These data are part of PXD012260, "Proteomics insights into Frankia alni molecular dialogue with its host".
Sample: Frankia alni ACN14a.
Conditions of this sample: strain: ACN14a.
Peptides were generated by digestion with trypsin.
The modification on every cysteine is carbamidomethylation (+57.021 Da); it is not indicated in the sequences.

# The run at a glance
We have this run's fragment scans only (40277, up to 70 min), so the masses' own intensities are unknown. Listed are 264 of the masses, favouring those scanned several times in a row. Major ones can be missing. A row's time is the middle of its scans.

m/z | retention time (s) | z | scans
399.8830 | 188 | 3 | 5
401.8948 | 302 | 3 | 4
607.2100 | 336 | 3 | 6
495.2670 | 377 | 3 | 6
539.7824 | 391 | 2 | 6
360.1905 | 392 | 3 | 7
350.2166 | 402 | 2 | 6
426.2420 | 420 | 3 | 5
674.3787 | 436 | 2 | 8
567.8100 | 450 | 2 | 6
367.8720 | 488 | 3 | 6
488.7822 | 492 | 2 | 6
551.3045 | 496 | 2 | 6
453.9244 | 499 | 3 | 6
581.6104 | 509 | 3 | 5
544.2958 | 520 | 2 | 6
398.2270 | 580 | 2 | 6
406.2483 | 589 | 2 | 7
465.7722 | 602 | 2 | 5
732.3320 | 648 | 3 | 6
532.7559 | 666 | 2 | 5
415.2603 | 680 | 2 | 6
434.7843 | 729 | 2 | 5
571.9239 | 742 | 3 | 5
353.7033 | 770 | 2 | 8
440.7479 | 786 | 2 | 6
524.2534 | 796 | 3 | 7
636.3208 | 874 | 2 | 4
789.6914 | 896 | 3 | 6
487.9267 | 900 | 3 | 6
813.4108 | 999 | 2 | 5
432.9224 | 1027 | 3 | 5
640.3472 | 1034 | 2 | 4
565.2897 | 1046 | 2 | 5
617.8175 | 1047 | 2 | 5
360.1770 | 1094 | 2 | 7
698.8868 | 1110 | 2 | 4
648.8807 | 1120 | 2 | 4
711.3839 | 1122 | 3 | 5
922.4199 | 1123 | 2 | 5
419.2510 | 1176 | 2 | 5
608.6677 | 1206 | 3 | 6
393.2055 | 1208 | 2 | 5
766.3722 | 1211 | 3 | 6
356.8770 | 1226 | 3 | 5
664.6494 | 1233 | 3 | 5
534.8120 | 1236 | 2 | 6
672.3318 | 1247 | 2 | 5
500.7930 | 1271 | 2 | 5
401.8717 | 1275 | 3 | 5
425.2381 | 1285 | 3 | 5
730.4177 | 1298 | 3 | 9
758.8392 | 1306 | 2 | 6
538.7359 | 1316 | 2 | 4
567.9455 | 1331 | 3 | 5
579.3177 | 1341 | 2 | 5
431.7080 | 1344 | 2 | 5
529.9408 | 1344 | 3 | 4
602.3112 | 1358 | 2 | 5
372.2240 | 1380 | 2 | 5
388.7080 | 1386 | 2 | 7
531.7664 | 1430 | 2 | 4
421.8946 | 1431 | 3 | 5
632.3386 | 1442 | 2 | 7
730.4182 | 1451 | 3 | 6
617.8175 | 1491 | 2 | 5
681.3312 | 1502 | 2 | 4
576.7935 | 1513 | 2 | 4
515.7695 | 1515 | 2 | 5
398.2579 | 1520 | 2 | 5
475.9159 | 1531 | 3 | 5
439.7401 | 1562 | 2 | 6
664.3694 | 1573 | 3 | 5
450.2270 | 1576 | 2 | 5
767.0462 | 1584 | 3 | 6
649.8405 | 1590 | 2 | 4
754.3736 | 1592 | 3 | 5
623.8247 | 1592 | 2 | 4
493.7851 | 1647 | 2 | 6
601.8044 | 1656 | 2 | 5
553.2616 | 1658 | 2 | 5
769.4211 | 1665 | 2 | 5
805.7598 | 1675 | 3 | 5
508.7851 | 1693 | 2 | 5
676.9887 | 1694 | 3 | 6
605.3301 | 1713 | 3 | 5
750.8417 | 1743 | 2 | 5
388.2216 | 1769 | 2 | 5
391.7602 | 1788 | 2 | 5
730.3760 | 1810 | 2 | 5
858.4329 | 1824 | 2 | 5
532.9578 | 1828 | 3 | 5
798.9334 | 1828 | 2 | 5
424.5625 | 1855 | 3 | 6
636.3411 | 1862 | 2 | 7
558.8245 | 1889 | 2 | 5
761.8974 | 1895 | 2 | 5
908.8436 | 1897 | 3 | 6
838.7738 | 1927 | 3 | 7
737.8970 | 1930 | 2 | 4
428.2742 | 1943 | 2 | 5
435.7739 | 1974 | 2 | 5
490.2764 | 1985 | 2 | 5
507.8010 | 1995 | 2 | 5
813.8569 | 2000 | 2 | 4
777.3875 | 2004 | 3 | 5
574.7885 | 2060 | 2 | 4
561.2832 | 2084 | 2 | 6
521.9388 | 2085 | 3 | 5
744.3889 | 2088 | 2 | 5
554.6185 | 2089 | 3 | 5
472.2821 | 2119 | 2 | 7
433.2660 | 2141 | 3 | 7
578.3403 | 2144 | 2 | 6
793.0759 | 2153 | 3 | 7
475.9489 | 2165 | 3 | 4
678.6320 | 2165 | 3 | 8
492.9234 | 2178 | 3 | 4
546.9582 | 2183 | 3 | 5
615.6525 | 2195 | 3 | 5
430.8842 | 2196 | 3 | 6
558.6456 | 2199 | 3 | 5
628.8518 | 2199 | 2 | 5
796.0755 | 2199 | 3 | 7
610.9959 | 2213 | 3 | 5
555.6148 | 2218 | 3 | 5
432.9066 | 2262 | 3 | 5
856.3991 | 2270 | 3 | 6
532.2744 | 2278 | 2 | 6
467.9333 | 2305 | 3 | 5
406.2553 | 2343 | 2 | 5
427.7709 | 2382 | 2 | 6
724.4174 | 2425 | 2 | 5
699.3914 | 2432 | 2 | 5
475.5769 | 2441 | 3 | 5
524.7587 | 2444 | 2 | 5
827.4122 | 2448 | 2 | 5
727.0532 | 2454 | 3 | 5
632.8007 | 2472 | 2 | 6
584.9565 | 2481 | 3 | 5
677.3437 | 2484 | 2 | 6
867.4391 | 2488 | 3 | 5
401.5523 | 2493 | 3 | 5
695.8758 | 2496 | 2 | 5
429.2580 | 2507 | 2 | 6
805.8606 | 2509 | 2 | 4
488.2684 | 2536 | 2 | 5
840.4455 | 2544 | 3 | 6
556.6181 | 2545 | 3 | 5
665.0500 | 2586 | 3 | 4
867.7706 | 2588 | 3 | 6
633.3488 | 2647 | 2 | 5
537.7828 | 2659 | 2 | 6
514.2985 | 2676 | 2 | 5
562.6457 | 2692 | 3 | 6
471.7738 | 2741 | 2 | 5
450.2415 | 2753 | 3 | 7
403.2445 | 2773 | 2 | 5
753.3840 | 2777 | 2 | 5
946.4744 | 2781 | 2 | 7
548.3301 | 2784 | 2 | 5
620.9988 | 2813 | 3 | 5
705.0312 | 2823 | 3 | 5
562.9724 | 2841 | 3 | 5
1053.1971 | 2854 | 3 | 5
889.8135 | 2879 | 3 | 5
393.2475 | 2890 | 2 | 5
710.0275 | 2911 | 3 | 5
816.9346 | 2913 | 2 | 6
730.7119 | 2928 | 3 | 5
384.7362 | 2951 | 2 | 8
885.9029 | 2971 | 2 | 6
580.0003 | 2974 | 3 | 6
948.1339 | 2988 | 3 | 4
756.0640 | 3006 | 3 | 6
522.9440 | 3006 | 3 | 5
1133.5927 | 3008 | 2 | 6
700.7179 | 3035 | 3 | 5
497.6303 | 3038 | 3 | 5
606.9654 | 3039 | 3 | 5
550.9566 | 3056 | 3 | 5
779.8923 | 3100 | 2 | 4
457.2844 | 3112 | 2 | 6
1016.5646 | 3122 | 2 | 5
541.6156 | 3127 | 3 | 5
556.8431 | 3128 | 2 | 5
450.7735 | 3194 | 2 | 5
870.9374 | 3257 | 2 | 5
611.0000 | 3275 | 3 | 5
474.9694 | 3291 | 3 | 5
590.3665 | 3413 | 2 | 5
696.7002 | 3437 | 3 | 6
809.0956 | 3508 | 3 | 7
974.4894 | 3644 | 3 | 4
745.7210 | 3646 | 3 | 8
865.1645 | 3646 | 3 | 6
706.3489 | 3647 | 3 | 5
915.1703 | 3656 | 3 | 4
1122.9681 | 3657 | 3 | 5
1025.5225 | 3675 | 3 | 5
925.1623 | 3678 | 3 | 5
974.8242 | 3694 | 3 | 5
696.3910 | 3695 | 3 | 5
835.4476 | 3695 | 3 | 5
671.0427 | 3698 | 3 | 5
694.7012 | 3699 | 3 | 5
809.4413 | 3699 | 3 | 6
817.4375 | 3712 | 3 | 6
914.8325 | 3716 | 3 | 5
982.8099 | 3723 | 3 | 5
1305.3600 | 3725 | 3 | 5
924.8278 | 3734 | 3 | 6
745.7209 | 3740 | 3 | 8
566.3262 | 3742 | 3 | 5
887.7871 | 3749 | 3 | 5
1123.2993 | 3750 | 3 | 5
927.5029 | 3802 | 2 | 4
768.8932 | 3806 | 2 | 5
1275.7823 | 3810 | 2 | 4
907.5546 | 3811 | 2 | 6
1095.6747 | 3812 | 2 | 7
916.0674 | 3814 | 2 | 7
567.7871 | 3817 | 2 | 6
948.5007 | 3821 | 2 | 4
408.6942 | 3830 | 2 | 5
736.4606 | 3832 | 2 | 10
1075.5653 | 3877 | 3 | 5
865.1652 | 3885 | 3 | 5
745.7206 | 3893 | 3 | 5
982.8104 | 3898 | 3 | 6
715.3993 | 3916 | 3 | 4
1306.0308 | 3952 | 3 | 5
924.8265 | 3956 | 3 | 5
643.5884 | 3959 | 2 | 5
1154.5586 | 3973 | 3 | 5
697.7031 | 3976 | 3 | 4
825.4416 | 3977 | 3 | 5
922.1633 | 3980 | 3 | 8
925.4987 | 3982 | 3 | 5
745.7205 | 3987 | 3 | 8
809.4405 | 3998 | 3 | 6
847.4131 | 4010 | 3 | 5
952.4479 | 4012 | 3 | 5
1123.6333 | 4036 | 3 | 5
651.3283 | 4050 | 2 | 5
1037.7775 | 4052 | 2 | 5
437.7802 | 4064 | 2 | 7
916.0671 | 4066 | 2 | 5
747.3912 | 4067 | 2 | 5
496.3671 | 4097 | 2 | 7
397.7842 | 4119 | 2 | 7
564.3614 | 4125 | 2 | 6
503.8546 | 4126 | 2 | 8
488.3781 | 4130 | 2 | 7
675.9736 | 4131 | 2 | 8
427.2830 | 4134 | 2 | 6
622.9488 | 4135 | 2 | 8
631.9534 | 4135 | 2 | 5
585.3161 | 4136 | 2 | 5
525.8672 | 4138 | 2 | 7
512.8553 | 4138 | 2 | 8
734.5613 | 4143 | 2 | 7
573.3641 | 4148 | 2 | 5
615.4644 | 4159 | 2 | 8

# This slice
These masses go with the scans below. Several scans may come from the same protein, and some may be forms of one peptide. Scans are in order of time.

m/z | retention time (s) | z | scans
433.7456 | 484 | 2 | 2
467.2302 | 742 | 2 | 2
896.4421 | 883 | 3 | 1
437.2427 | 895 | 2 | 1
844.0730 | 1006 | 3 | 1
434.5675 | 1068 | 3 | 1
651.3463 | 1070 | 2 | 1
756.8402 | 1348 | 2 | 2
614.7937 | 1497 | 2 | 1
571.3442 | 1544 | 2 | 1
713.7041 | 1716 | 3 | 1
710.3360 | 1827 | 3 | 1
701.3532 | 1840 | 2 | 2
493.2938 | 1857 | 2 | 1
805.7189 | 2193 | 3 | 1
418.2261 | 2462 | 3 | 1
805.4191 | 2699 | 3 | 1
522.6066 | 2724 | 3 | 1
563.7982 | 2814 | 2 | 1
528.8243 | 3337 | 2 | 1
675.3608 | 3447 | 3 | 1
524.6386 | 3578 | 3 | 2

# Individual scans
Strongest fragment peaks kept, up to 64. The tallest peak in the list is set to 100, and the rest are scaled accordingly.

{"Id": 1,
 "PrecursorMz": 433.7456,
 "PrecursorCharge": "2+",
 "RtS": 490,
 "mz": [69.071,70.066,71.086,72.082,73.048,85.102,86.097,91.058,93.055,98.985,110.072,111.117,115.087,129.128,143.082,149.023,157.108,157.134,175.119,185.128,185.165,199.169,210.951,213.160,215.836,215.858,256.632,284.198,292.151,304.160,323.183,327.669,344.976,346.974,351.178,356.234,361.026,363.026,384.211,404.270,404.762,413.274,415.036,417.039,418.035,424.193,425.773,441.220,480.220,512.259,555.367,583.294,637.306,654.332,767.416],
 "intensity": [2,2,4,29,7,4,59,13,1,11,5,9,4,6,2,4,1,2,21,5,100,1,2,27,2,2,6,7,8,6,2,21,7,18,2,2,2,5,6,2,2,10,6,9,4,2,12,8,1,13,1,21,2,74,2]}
Annotation: imm V at 72.082 | imm L/I at 86.097 | imm H at 110.072 | int AA-CO at 115.087 | int AA at 143.082 | y1-H2O at 157.108 | int IA-CO at 157.134 | y1 at 175.119 | int IA at 185.128 | a2 at 185.165 | b2 at 213.160 | y4 2+ at 256.632 | b3 at 284.198 | y5 2+ at 292.151 | y2 at 304.160 | y6 2+ at 327.669 | int AAAH at 351.178 | y7 2+ at 384.211 | y3-NH3 at 424.193 | y3 at 441.220 | y4 at 512.259 | y5 at 583.294 | y6-NH3 at 637.306 | y6 at 654.332 | y7 at 767.416
Candidate: VIAAAHER
Certainty: 0.99
Source protein: non-specific serine/threonine protein kinase (FRAAL6867, Q0RAQ0)

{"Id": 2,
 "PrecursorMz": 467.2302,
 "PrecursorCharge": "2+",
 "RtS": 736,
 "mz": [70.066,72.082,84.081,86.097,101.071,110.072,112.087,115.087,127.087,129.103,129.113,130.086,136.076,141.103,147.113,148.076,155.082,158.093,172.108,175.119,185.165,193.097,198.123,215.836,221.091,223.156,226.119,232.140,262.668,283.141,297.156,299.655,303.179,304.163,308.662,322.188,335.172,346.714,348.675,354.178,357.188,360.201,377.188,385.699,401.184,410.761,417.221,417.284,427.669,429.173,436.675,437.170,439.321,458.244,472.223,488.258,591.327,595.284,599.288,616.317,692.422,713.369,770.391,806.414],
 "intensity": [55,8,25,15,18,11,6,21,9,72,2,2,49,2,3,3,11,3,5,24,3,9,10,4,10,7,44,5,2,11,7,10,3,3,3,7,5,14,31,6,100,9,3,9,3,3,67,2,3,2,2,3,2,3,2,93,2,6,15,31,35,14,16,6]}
Annotation: imm P at 70.066 | imm Q at 101.071 | imm R-NH3 at 112.087 | int GP-CO at 127.087 | imm R at 129.113 | imm Y at 136.076 | int GP at 155.082 | y1-NH3 at 158.093 | y1 at 175.119 | a2 at 193.097 | int PQ-CO at 198.123 | b2 at 221.091 | int PQ at 226.119 | y2 at 232.140 | int GPQ at 283.141 | int PQA at 297.156 | y3 at 303.179 | y7 2+ at 308.662 | y8-NH3 2+ at 348.675 | int GPQA at 354.178 | y8 2+ at 357.188 | y4 at 360.201 | y9-NH3 2+ at 377.188 | y9 2+ at 385.699 | y5 at 417.221 | b4-NH3 at 429.173 | y6 at 488.258 | y7-NH3 at 599.288 | y7 at 616.317 | y8 at 713.369 | y9 at 770.391
Candidate: YGPQAGGAGR
Certainty: 0.99
Source protein: non-specific serine/threonine protein kinase (FRAAL6867, Q0RAQ0)

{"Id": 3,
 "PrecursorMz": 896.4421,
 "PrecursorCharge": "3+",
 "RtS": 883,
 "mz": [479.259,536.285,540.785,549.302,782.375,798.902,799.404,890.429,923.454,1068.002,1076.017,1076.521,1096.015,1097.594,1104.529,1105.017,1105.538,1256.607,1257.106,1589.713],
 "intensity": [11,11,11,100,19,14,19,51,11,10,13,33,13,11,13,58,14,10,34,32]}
Annotation: b4 at 479.259 | b5 at 536.285 | y9-NH3 2+ at 540.785 | y9 2+ at 549.302 | y23 3+ at 782.375 | y15 2+ at 798.902 | y15 2+ 13C at 799.404 | p-NH3 3+ at 890.429 | y21 2+ at 1076.017 | y21 2+ 13C at 1076.521 | y22-NH3 2+ at 1096.015 | y9 at 1097.594 | y22 2+ at 1104.529 | b25 2+ at 1256.607 | b25 2+ 13C at 1257.106 | b17 at 1589.713
Candidate: IVEHGPTSPGDNGAAADPNREQAARR as its M+1 isotope
Certainty: 0.60
Next best: other, probability 0.40
Source protein: non-specific serine/threonine protein kinase (FRAAL6867, Q0RAQ0), if the peptide is right

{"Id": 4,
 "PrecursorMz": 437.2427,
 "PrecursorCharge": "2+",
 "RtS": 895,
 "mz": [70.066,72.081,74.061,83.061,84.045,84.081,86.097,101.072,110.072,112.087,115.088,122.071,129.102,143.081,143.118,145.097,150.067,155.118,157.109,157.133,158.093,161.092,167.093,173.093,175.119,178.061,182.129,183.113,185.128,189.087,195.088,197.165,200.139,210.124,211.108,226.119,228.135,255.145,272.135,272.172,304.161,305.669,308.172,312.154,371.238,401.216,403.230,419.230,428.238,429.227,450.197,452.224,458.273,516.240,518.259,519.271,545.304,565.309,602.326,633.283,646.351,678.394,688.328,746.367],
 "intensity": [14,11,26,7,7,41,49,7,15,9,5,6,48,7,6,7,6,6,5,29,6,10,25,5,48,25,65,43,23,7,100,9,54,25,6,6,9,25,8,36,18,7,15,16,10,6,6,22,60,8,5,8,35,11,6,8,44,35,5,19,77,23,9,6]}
Annotation: imm P at 70.066 | imm V at 72.081 | imm T at 74.061 | imm Q-NH3 at 84.045 | a1 at 101.072 | imm R-NH3 at 112.087 | y1-H2O at 157.109 | y1-NH3 at 158.093 | y1 at 175.119 | a2 at 200.139 | b2-H2O at 210.124 | b2-NH3 at 211.108 | b2 at 228.135 | y2-NH3 at 255.145 | y2 at 272.172 | b3-NH3 at 312.154 | y3 at 371.238 | p-H2O 2+ at 428.238 | y4 at 458.273 | y5 at 545.304 | y6 at 646.351
Candidate: QVTSSVPR
Certainty: 0.99
Source protein: non-specific serine/threonine protein kinase (FRAAL6867, Q0RAQ0)
Probably co-isolated: GHILYNR, 2+, precursor 436.74. Ions: b2 at 195.088 | b3 at 308.172 | y3 at 452.224 | y4 at 565.309 | y5 at 678.394

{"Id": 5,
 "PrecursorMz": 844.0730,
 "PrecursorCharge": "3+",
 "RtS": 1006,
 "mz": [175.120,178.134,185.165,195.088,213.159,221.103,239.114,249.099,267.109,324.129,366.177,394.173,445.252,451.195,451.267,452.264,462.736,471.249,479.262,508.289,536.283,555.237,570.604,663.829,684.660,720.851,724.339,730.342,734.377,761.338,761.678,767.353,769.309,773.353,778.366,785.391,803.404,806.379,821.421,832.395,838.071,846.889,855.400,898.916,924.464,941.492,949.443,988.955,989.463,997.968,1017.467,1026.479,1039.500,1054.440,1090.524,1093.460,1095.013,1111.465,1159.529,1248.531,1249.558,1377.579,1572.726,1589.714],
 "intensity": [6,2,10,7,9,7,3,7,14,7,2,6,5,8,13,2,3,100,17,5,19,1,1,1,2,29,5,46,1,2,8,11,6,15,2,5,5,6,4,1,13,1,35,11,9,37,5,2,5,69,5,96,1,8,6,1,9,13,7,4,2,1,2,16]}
Annotation: y1 at 175.120 | a2 at 185.165 | int HG at 195.088 | b2 at 213.159 | int EH-CO at 239.114 | int EH-H2O at 249.099 | int EH at 267.109 | int EHG at 324.129 | int VEH at 366.177 | y4 at 445.252 | a4 at 451.267 | y8-NH3 2+ at 462.736 | y8 2+ at 471.249 | b4 at 479.262 | a5 at 508.289 | b5 at 536.283 | int PTSPGD at 555.237 | y13 2+ at 663.829 | y14 2+ at 720.851 | y22 3+ at 730.342 | b7 at 734.377 | y23 3+ at 773.353 | y15 2+ at 778.366 | b8-H2O at 803.404 | y24 3+ at 806.379 | b8 at 821.421 | p-H2O 3+ at 838.071 | y17-NH3 2+ at 846.889 | y17 2+ at 855.400 | y18 2+ at 898.916 | y8-NH3 at 924.464 | y8 at 941.492 | y19 2+ at 949.443 | y20-H2O 2+ at 988.955 | y20-NH3 2+ at 989.463 | y20 2+ at 997.968 | y21-H2O 2+ at 1017.467 | y21 2+ at 1026.479 | y9-NH3 at 1039.500 | b11 at 1090.524 | y22 2+ at 1095.013 | y23 2+ at 1159.529 | b17 at 1589.714
Candidate: IVEHGPTSPGDNGAAADPNREQAAR
Certainty: 0.99
Source protein: non-specific serine/threonine protein kinase (FRAAL6867, Q0RAQ0)

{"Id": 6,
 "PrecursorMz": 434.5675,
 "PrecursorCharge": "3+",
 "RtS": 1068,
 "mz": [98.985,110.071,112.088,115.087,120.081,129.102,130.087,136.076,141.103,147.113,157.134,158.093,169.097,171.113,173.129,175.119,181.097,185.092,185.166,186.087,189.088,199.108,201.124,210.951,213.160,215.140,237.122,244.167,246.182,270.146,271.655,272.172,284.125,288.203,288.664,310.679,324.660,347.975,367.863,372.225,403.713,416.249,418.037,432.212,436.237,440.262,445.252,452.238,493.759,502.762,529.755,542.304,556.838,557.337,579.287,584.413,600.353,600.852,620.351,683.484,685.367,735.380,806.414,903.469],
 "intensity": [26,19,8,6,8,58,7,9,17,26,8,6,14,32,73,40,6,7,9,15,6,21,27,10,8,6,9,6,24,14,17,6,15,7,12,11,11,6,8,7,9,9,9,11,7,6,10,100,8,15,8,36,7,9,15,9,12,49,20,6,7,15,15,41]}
Annotation: imm R-NH3 at 112.088 | imm Y at 136.076 | y1-NH3 at 158.093 | a2 at 173.129 | y1 at 175.119 | b2 at 201.124 | int TPA at 270.146 | int PAD at 284.125 | y5 2+ at 310.679 | y10 3+ at 367.863 | y7 2+ at 403.713 | y8 2+ at 452.238 | y9-H2O 2+ at 493.759 | y9 2+ at 502.762 | y5 at 620.351 | y6 at 735.380 | y7 at 806.414 | y8 at 903.469
Candidate: ISPTPADGKPYR
Certainty: 0.99
Source protein: non-specific serine/threonine protein kinase (FRAAL6867, Q0RAQ0)

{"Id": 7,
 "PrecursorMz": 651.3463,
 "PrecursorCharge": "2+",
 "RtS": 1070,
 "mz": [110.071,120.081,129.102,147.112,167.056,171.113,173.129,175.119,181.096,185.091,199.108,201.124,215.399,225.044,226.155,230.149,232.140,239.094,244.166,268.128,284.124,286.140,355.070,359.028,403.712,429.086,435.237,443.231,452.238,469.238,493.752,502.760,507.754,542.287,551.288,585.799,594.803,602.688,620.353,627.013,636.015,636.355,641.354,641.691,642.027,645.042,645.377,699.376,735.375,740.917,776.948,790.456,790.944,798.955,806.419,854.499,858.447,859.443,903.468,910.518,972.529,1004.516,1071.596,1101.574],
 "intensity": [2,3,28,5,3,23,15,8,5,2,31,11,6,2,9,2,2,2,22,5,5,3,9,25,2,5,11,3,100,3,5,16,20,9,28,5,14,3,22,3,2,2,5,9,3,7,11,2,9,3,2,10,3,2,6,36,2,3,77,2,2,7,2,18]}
Same neutral mass as scan 6, at another charge and at about the same time. Recurring here: scan 6's y1, y5, y6, y7, y7 2+, y8, y8 2+ and y9 2+.
Annotation: int PT-CO at 171.113 | a2 at 173.129 | y1 at 175.119 | int PT-H2O at 181.096 | int SP at 185.091 | int PT at 199.108 | b2 at 201.124 | int KP at 226.155 | int SPT-H2O at 268.128 | int PAD at 284.124 | int SPT at 286.140 | y7 2+ at 403.712 | y3 at 435.237 | y8-H2O 2+ at 443.231 | y8 2+ at 452.238 | int PADGK at 469.238 | y9-H2O 2+ at 493.752 | y9 2+ at 502.760 | y10-H2O 2+ at 542.287 | y10 2+ at 551.288 | y11-H2O 2+ at 585.799 | y11 2+ at 594.803 | y5 at 620.353 | y6 at 735.375 | y7 at 806.419 | y8 at 903.468 | y9 at 1004.516 | y10 at 1101.574
Candidate: ISPTPADGKPYR
Certainty: 0.99
Source protein: non-specific serine/threonine protein kinase (FRAAL6867, Q0RAQ0)

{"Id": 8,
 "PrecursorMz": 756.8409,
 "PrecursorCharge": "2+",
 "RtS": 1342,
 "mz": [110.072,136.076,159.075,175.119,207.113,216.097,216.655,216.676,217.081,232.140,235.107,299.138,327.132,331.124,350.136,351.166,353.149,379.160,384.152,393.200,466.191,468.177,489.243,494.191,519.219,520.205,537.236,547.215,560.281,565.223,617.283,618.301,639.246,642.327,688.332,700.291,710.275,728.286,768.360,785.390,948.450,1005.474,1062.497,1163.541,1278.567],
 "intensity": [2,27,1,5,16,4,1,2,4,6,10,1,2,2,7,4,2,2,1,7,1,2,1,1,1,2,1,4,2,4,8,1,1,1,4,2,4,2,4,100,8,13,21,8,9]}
Annotation: imm Y at 136.076 | int TG at 159.075 | y1 at 175.119 | a2 at 207.113 | int TGG at 216.097 | int DT at 217.081 | y2 at 232.140 | b2 at 235.107 | int DTGG at 331.124 | b3 at 350.136 | int TGGY at 379.160 | y8 2+ at 393.200 | y4 at 489.243 | b6-H2O at 547.215 | y5 at 560.281 | b6 at 565.223 | y7 at 688.332 | a7 at 700.291 | b7-H2O at 710.275 | b7 at 728.286 | y8-NH3 at 768.360 | y8 at 785.390 | y9 at 948.450 | y10 at 1005.474 | y11 at 1062.497 | y12 at 1163.541 | y13 at 1278.567
Candidate: YADTGGYPAGAQEGR
Certainty: 0.99
Source protein: non-specific serine/threonine protein kinase (FRAAL6867, Q0RAQ0)

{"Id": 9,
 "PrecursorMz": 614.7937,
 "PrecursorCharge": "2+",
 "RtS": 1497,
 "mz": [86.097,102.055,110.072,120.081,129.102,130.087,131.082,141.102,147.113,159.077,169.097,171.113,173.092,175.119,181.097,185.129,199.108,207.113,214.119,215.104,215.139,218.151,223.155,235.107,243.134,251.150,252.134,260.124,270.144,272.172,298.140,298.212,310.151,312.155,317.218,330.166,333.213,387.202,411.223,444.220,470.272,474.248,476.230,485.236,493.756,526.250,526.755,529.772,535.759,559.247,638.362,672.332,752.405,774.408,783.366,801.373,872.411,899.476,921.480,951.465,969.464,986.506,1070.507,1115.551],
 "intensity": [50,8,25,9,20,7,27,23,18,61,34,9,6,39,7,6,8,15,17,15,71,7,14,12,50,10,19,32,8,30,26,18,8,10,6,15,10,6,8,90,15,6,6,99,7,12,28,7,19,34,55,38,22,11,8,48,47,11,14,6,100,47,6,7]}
Annotation: imm L/I at 86.097 | imm E at 102.055 | a2 at 131.082 | int PA-CO at 141.102 | b2 at 159.077 | int PA at 169.097 | int TP-CO at 171.113 | int AT at 173.092 | y1 at 175.119 | int TP-H2O at 181.097 | int TP at 199.108 | int EL-CO at 215.139 | int EL at 243.134 | int ATP-H2O at 252.134 | b3 at 260.124 | int ATP at 270.144 | int PAE at 298.140 | y3 at 387.202 | int PAEL at 411.223 | y4 at 444.220 | y9-H2O 2+ at 476.230 | y9 2+ at 485.236 | int PAELD at 526.250 | y10-H2O 2+ at 526.755 | y10 2+ at 535.759 | y5 at 559.247 | y6 at 672.332 | y7-H2O at 783.366 | y7 at 801.373 | y8 at 872.411 | y9 at 969.464 | y10 at 1070.507
Candidate: SATPAELDGPDR
Certainty: 0.99
Source protein: non-specific serine/threonine protein kinase (FRAAL6867, Q0RAQ0)

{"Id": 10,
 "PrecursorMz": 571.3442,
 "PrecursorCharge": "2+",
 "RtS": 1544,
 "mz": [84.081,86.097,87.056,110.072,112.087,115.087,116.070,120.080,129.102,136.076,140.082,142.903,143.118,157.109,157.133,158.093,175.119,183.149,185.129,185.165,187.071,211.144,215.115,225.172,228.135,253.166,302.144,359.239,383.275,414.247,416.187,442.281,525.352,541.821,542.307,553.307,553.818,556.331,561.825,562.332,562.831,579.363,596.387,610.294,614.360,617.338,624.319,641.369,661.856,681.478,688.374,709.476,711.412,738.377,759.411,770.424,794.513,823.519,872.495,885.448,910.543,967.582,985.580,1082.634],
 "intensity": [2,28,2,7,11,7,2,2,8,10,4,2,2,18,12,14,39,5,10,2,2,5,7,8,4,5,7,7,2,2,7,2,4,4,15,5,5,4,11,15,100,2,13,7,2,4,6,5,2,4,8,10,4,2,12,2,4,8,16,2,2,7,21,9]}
Annotation: imm L/I at 86.097 | imm N at 87.056 | imm R-NH3 at 112.087 | y1-H2O at 157.109 | int LA-CO at 157.133 | y1-NH3 at 158.093 | y1 at 175.119 | int LA at 185.129 | y2-NH3 at 215.115 | int IN at 228.135 | b2-NH3 at 253.166 | y3-NH3 at 302.144 | b3 at 383.275 | y4-NH3 at 416.187 | b5 at 525.352 | p-NH3 2+ at 562.831 | b6-NH3 at 579.363 | b6 at 596.387 | y6 at 617.338 | a7 at 681.478 | y7 at 688.374 | b7 at 709.476 | y8 at 759.411 | b8 at 823.519 | y9 at 872.495 | b9 at 910.543 | y10 at 985.580
Candidate: RLLAAAINSGR
Certainty: 0.99
Source protein: non-specific serine/threonine protein kinase (FRAAL6867, Q0RAQ0)

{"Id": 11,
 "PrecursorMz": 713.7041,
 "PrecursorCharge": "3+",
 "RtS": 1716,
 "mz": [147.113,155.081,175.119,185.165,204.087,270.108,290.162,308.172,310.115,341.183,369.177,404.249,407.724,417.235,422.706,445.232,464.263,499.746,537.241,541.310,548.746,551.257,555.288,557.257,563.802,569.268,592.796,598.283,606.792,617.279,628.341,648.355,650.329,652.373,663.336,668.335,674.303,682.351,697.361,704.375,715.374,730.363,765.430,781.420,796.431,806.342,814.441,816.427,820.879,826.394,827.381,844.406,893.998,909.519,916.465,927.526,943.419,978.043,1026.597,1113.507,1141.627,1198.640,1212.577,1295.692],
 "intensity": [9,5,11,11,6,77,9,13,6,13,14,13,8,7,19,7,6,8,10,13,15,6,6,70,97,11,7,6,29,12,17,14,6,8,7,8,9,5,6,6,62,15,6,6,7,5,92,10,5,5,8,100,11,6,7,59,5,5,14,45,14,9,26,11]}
Annotation: y1 at 147.113 | int PG at 155.081 | int PGD at 270.108 | b3-H2O at 290.162 | b3 at 308.172 | int HGD at 310.115 | int PGDV at 369.177 | y4 at 404.249 | y8 2+ at 407.724 | a4 at 417.235 | b8 2+ at 422.706 | b4 at 445.232 | y9 2+ at 464.263 | b10 2+ at 499.746 | y5 at 541.310 | b11-NH3 2+ at 548.746 | b11 2+ at 557.257 | b12-NH3 2+ at 598.283 | b12 2+ at 606.792 | b6 at 617.279 | y6 at 628.341 | y13 2+ at 648.355 | b13 2+ at 663.336 | y7-H2O at 697.361 | y7 at 715.374 | b7 at 730.363 | y8-H2O at 796.431 | y8 at 814.441 | b8-H2O at 826.394 | b8-NH3 at 827.381 | b8 at 844.406 | y9-H2O at 909.519 | y18 2+ at 916.465 | y9 at 927.526 | y10 at 1026.597 | b11 at 1113.507 | y11 at 1141.627 | y12 at 1198.640 | b12 at 1212.577 | y13 at 1295.692
Candidate: GIHHGDLNPGDVIVSSHGTVK
Certainty: 0.99
Source protein: non-specific serine/threonine protein kinase (FRAAL6867, Q0RAQ0)

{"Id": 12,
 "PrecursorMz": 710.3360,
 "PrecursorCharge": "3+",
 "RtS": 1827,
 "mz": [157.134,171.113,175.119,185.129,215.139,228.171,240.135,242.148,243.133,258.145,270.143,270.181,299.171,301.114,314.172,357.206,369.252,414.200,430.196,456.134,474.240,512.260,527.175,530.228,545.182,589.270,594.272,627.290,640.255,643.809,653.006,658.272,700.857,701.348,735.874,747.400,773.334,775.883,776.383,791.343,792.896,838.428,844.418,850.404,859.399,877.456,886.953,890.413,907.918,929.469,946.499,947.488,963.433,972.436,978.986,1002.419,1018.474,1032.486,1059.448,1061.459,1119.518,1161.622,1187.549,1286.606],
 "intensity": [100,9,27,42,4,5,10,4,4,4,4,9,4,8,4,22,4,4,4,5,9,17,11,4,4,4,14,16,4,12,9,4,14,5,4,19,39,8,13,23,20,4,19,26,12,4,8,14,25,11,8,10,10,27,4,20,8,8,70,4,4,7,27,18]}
Annotation: no ion series assigned
Candidate: none found

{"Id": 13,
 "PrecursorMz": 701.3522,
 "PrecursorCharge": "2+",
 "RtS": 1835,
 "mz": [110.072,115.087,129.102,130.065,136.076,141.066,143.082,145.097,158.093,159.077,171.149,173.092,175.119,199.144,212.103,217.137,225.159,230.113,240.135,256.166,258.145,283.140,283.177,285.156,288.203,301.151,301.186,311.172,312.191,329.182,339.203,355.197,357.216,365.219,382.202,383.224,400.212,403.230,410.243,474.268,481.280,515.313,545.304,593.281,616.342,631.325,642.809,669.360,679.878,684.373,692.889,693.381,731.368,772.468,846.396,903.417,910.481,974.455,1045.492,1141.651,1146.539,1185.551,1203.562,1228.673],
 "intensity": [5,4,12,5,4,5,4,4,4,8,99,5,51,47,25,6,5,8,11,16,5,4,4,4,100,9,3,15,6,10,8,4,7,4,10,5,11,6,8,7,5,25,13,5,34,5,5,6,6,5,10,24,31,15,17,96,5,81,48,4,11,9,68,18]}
Annotation: int AA-CO at 115.087 | int GT-H2O at 141.066 | int AA at 143.082 | int TA-CO at 145.097 | y1-NH3 at 158.093 | int GT at 159.077 | a2 at 171.149 | int TA at 173.092 | y1 at 175.119 | b2 at 199.144 | int GTA-H2O at 212.103 | int GTA at 230.113 | int VGT-H2O at 240.135 | b3 at 256.166 | int VGT at 258.145 | y2 at 288.203 | int GTAA at 301.151 | int VGTA at 329.182 | b4-H2O at 339.203 | b4 at 357.216 | y3 at 403.230 | b5-H2O at 410.243 | y4 at 474.268 | b6-H2O at 481.280 | y5 at 545.304 | y13-H2O 2+ at 593.281 | y6 at 616.342 | y14-H2O 2+ at 642.809 | y7 at 731.368 | y8 at 846.396 | y9 at 903.417 | y10 at 974.455 | y11 at 1045.492 | y12 at 1146.539 | y13-H2O at 1185.551 | y13 at 1203.562
Candidate: VVGTAAGDDAAADLR
Certainty: 0.99
Source protein: non-specific serine/threonine protein kinase (FRAAL6867, Q0RAQ0)

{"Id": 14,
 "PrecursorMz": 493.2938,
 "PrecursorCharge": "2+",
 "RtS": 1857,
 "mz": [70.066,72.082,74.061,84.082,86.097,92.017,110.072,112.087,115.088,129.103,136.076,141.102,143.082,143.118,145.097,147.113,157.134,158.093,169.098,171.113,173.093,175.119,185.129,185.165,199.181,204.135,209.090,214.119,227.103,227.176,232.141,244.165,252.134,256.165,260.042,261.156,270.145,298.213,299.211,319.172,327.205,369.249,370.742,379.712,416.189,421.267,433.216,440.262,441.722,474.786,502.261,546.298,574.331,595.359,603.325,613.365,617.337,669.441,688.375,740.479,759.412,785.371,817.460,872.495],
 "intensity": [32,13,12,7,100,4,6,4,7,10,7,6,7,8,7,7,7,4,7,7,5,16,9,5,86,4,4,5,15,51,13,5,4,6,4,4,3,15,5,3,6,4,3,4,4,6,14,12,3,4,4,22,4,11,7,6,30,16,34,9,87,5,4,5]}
Relative to scan 10, this peptide measures about 156.10 Da lighter. Recurring here: that scan's y1, y6, y7, y8 and y9. Moved by the same mass: scan 10's b3 to 227.176 (b2 here), b5 to 369.249 (b4 here).
Annotation: imm L/I at 86.097 | imm R-NH3 at 112.087 | int AA-CO at 115.088 | int AA at 143.082 | int LA-CO at 157.134 | y1-NH3 at 158.093 | y1 at 175.119 | int LA at 185.129 | a2 at 199.181 | int AAA at 214.119 | b2 at 227.176 | y2 at 232.141 | int LAA at 256.165 | b3 at 298.213 | y3 at 319.172 | int LAAA at 327.205 | b4 at 369.249 | y4-NH3 at 416.189 | y4 at 433.216 | y5 at 546.298 | y6 at 617.337 | y7 at 688.375 | y8 at 759.412 | y9 at 872.495
Candidate: LLAAAINSGR
Certainty: 0.99
Source protein: non-specific serine/threonine protein kinase (FRAAL6867, Q0RAQ0)

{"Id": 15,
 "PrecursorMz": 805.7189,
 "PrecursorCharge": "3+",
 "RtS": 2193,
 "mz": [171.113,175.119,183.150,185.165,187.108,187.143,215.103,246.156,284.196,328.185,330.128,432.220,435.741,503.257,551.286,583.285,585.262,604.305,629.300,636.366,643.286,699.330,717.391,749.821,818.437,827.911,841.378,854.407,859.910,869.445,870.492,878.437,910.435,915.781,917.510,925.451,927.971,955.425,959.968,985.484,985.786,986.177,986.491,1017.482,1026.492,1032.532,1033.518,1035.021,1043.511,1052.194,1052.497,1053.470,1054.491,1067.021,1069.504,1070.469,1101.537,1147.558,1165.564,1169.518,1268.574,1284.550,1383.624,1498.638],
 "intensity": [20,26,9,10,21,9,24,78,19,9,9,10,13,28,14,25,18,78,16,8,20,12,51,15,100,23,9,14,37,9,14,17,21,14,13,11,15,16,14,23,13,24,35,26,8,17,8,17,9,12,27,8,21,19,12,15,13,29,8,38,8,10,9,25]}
Annotation: y1 at 175.119 | a2 at 187.108 | b2 at 215.103 | y2 at 246.156 | int DVD at 330.128 | y4 at 432.220 | y5 at 503.257 | b11 2+ at 585.262 | y6 at 604.305 | b6 at 629.300 | y7 at 717.391 | b14 2+ at 749.821 | y8 at 818.437 | b8 at 854.407 | y9 at 917.510 | b9 at 925.451 | a10 at 1026.492 | y10 at 1032.532 | b10 at 1054.491 | y11 at 1147.558 | b11 at 1169.518 | b13 at 1383.624 | b14 at 1498.638
Candidate: VDGSNRPQAEDVDDVTLTAADAR
Certainty: 0.99
Source protein: non-specific serine/threonine protein kinase (FRAAL6867, Q0RAQ0)

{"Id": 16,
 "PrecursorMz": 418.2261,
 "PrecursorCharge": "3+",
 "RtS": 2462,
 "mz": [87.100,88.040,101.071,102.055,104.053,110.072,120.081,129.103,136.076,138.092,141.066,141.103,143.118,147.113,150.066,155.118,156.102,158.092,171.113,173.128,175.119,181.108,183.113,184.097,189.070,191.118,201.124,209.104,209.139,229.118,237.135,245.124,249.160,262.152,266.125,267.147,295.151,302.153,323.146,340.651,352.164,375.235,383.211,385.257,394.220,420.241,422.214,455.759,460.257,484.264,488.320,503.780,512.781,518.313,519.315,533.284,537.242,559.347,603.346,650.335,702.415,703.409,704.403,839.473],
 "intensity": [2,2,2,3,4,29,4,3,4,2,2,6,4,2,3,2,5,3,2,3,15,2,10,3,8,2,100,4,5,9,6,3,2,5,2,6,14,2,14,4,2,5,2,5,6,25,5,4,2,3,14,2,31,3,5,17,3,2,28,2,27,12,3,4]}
Annotation: a1 at 88.040 | imm H at 110.072 | int LG-CO at 143.118 | y1-NH3 at 158.092 | int LG at 171.113 | y1 at 175.119 | int AH-CO at 181.108 | a2 at 201.124 | int AH at 209.104 | int HV-CO at 209.139 | b2 at 229.118 | int HV at 237.135 | y2-NH3 at 245.124 | y2 at 262.152 | int GAH at 266.125 | int GGAH at 323.146 | int HVD at 352.164 | y3 at 375.235 | y7 2+ at 420.241 | y8 2+ at 455.759 | y4 at 488.320 | y10-H2O 2+ at 503.780 | y10 2+ at 512.781 | y5 at 603.346 | y6 at 702.415 | y7 at 839.473
Candidate: DLGGAHVDLLSR
Certainty: 0.99
Source protein: Phospho-2-dehydro-3-deoxyheptonate aldolase (aroF, Q0RFL9)

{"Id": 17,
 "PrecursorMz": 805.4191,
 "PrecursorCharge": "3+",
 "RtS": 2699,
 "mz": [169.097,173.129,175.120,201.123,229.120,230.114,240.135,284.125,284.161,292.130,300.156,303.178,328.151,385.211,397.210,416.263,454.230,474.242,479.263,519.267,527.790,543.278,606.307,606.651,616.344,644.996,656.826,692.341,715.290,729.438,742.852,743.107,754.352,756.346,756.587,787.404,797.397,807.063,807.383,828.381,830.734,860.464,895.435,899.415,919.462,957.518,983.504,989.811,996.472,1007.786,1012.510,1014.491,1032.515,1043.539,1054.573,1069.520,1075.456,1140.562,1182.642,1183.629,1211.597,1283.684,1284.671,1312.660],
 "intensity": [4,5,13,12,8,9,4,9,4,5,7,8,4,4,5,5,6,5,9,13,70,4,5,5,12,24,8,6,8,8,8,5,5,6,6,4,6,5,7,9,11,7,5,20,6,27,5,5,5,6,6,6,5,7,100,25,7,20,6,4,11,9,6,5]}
Annotation: a2 at 173.129 | y1 at 175.120 | b2 at 201.123 | int TQ at 230.114 | b3-H2O at 284.161 | y6-NH3 2+ at 300.156 | b4-H2O at 385.211 | y4 at 416.263 | y9 2+ at 479.263 | y10-NH3 2+ at 519.267 | y10 2+ at 527.790 | y6 at 616.344 | y7 at 729.438 | b9 at 787.404 | y8 at 860.464 | y9 at 957.518 | b12-H2O at 1014.491 | b12 at 1032.515 | y10 at 1054.573 | y11 at 1182.642 | y12 at 1283.684
Candidate: VTTTAGGAQSTGVTQPPMIAEAAVR
Certainty: 0.99
Source protein: Mannosylglycerate hydrolase MGH1-like glycoside hydrolase domain-containing protein (FRAAL5698, Q0RDY6)

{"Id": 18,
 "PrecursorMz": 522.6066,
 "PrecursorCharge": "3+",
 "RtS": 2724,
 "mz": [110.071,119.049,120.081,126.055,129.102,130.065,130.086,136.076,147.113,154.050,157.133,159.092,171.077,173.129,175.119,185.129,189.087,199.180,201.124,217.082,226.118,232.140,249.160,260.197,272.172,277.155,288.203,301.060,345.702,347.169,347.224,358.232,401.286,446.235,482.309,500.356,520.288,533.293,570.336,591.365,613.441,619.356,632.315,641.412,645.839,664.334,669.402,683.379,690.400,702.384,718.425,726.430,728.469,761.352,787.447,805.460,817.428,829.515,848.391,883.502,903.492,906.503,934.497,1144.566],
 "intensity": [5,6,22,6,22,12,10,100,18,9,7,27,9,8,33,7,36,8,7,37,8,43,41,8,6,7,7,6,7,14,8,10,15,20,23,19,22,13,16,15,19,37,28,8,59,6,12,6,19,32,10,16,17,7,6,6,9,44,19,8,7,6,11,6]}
Annotation: imm Y at 136.076 | imm W at 159.092 | y1 at 175.119 | y2 at 232.140 | y3 at 347.169 | y4 at 446.235 | b4 at 520.288 | a5 at 591.365 | b5 at 619.356 | y5 at 632.315 | b6 at 718.425 | y6 at 761.352 | b7-H2O at 787.447 | b7 at 805.460 | y7 at 848.391 | a8 at 906.503 | b8 at 934.497
Candidate: RISYVVSEWVDGR
Certainty: 0.99
Source protein: non-specific serine/threonine protein kinase (FRAAL6867, Q0RAQ0)

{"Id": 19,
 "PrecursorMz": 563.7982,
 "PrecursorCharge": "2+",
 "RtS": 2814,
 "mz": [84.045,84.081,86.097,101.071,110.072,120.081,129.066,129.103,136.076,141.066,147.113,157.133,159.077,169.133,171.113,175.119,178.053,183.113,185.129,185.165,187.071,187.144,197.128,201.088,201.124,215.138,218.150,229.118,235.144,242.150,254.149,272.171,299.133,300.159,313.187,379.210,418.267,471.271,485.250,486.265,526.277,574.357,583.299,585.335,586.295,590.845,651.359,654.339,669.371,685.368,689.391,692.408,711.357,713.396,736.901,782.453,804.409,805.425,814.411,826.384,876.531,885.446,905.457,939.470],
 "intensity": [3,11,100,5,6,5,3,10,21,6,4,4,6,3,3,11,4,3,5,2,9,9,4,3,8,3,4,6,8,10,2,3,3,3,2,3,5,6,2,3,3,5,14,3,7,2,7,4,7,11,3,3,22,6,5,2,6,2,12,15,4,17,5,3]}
Annotation: imm E-H2O at 84.045 | imm L/I at 86.097 | a2 at 101.071 | imm F at 120.081 | b2 at 129.066 | imm Y at 136.076 | int AI-CO at 157.133 | int VT-H2O at 183.113 | int AI at 185.129 | int AE at 201.088 | int VT at 201.124 | int EV at 229.118 | b3 at 242.150 | b4 at 313.187 | y3 at 485.250 | y9-H2O 2+ at 526.277 | y4 at 586.295 | y5 at 685.368 | y6 at 814.411 | y7 at 885.446
Candidate: GAIAEVTFRY
Certainty: 0.99
Source protein: non-specific serine/threonine protein kinase (FRAAL6867, Q0RAQ0)

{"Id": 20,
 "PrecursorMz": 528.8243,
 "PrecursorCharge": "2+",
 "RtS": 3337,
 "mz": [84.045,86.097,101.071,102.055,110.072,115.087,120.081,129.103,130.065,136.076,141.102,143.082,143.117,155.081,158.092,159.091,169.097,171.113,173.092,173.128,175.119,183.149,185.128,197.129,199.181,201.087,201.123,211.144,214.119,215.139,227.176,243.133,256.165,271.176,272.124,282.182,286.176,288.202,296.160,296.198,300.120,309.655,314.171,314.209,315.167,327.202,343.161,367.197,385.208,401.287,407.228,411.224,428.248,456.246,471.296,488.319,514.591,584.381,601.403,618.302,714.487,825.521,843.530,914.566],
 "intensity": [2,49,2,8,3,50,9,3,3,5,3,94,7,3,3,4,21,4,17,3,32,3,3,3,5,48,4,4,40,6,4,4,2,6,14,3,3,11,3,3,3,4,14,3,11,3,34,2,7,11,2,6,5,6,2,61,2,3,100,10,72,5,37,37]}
Annotation: imm E-H2O at 84.045 | imm L/I at 86.097 | imm E at 102.055 | a2 at 115.087 | b2 at 143.082 | y1-NH3 at 158.092 | int AE-CO at 173.092 | int LS-CO at 173.128 | y1 at 175.119 | int IL-CO at 199.181 | int AE at 201.087 | int LS at 201.123 | b3 at 214.119 | int EI-CO at 215.139 | int IL at 227.176 | int EI at 243.133 | y2-NH3 at 271.176 | int AAE at 272.124 | y2 at 288.202 | int AEI-H2O at 296.160 | int ILS-H2O at 296.198 | int AEI at 314.171 | int ILS at 314.209 | a4 at 315.167 | b4 at 343.161 | int AAEI at 385.208 | y3 at 401.287 | a5 at 428.248 | b5 at 456.246 | y4-NH3 at 471.296 | y4 at 488.319 | y5-NH3 at 584.381 | y5 at 601.403 | y6 at 714.487 | y7-H2O at 825.521 | y7 at 843.530 | y8 at 914.566
Candidate: AAAEILSLLR
Certainty: 0.99
Source protein: Mannosylglycerate hydrolase MGH1-like glycoside hydrolase domain-containing protein (FRAAL5698, Q0RDY6)

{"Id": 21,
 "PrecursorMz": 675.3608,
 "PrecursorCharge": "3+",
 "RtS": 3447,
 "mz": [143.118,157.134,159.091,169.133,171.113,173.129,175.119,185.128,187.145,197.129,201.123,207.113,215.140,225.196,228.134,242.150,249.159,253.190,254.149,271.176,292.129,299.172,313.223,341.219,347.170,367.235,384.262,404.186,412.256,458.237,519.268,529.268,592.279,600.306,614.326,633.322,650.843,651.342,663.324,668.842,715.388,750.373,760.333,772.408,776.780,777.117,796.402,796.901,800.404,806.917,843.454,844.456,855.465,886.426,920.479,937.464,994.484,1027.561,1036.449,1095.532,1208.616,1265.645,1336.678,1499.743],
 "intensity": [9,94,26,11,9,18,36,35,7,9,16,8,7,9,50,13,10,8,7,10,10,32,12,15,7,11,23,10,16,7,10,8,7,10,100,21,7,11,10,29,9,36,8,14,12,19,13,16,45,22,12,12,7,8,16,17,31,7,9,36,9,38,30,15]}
Annotation: int LG-CO at 143.118 | a2 at 157.134 | imm W at 159.091 | int LG at 171.113 | y1 at 175.119 | b2 at 185.128 | int LT-CO at 187.145 | int LT-H2O at 197.129 | int LT at 215.140 | int LGG at 228.134 | b3 at 242.150 | a4 at 271.176 | int YAG at 292.129 | b4 at 299.172 | int LGGL at 341.219 | y3 at 347.170 | a5 at 384.262 | y4 at 404.186 | b5 at 412.256 | y6 at 614.326 | y12 2+ at 633.322 | y13 2+ at 668.842 | y14 2+ at 750.373 | y7 at 800.404 | y15 2+ at 806.917 | y18 2+ at 920.479 | y8 at 937.464 | y9 at 994.484 | y10 at 1095.532 | y11 at 1208.616 | y12 at 1265.645 | y13 at 1336.678 | y14 at 1499.743
Candidate: ALGGLLYAGLTGHWPLGGDR
Certainty: 0.99
Source protein: non-specific serine/threonine protein kinase (FRAAL6867, Q0RAQ0)

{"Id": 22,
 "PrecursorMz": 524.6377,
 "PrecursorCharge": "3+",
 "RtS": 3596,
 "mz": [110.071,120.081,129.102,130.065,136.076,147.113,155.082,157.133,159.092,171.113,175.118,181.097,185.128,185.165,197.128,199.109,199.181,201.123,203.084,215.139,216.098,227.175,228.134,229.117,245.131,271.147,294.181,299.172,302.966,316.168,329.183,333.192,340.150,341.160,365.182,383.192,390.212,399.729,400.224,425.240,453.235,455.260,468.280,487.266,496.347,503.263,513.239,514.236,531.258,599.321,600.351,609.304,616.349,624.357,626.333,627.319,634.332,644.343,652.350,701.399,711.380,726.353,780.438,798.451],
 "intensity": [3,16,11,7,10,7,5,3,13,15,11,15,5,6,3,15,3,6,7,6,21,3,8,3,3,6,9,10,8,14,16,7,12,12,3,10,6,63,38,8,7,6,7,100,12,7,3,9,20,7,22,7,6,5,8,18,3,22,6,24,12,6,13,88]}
Annotation: no ion series assigned
Candidate: none found

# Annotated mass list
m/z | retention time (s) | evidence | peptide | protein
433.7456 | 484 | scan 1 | VIAAAHER | non-specific serine/threonine protein kinase (Q0RAQ0)
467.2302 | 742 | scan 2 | YGPQAGGAGR | non-specific serine/threonine protein kinase (Q0RAQ0)
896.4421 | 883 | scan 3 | IVEHGPTSPGDNGAAADPNREQAARR as its M+1 isotope (uncertain) | non-specific serine/threonine protein kinase (Q0RAQ0), if the peptide is right
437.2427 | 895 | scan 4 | QVTSSVPR | non-specific serine/threonine protein kinase (Q0RAQ0)
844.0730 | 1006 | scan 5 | IVEHGPTSPGDNGAAADPNREQAAR | non-specific serine/threonine protein kinase (Q0RAQ0)
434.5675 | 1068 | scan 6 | ISPTPADGKPYR | non-specific serine/threonine protein kinase (Q0RAQ0)
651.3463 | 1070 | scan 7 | ISPTPADGKPYR | non-specific serine/threonine protein kinase (Q0RAQ0)
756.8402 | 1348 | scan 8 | YADTGGYPAGAQEGR | non-specific serine/threonine protein kinase (Q0RAQ0)
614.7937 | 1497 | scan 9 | SATPAELDGPDR | non-specific serine/threonine protein kinase (Q0RAQ0)
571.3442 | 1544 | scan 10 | RLLAAAINSGR | non-specific serine/threonine protein kinase (Q0RAQ0)
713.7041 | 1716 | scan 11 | GIHHGDLNPGDVIVSSHGTVK | non-specific serine/threonine protein kinase (Q0RAQ0)
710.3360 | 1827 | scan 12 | unknown | -
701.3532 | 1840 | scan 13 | VVGTAAGDDAAADLR | non-specific serine/threonine protein kinase (Q0RAQ0)
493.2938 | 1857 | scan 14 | LLAAAINSGR | non-specific serine/threonine protein kinase (Q0RAQ0)
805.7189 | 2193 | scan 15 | VDGSNRPQAEDVDDVTLTAADAR | non-specific serine/threonine protein kinase (Q0RAQ0)
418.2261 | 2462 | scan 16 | DLGGAHVDLLSR | aroF
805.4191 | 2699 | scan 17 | VTTTAGGAQSTGVTQPPMIAEAAVR | Mannosylglycerate hydrolase MGH1-like glycoside hydrolase domain-containing protein (Q0RDY6)
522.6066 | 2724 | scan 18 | RISYVVSEWVDGR | non-specific serine/threonine protein kinase (Q0RAQ0)
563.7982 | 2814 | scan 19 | GAIAEVTFRY | non-specific serine/threonine protein kinase (Q0RAQ0)
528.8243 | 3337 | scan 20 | AAAEILSLLR | Mannosylglycerate hydrolase MGH1-like glycoside hydrolase domain-containing protein (Q0RDY6)
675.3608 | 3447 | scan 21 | ALGGLLYAGLTGHWPLGGDR | non-specific serine/threonine protein kinase (Q0RAQ0)
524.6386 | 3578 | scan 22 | unknown | -

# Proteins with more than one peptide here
- Scans 1, 2, 4, 5, 6, 7, 8, 9, 10, 11, 13, 14, 15, 18, 19 and 21: 15 peptides of non-specific serine/threonine protein kinase (FRAAL6867, Q0RAQ0). These scans cover residues 8-30, 80-115, 136-148, 174-202, 218-229, 244-278, 295-302, 392-406, 410-419 and 652-673 of its 673 residues. Scan 3 may belong here too.
- Scans 17 and 20: 2 peptides of Mannosylglycerate hydrolase MGH1-like glycoside hydrolase domain-containing protein (FRAAL5698, Q0RDY6). These scans cover residues 71-80 and 112-136 of its 456 residues.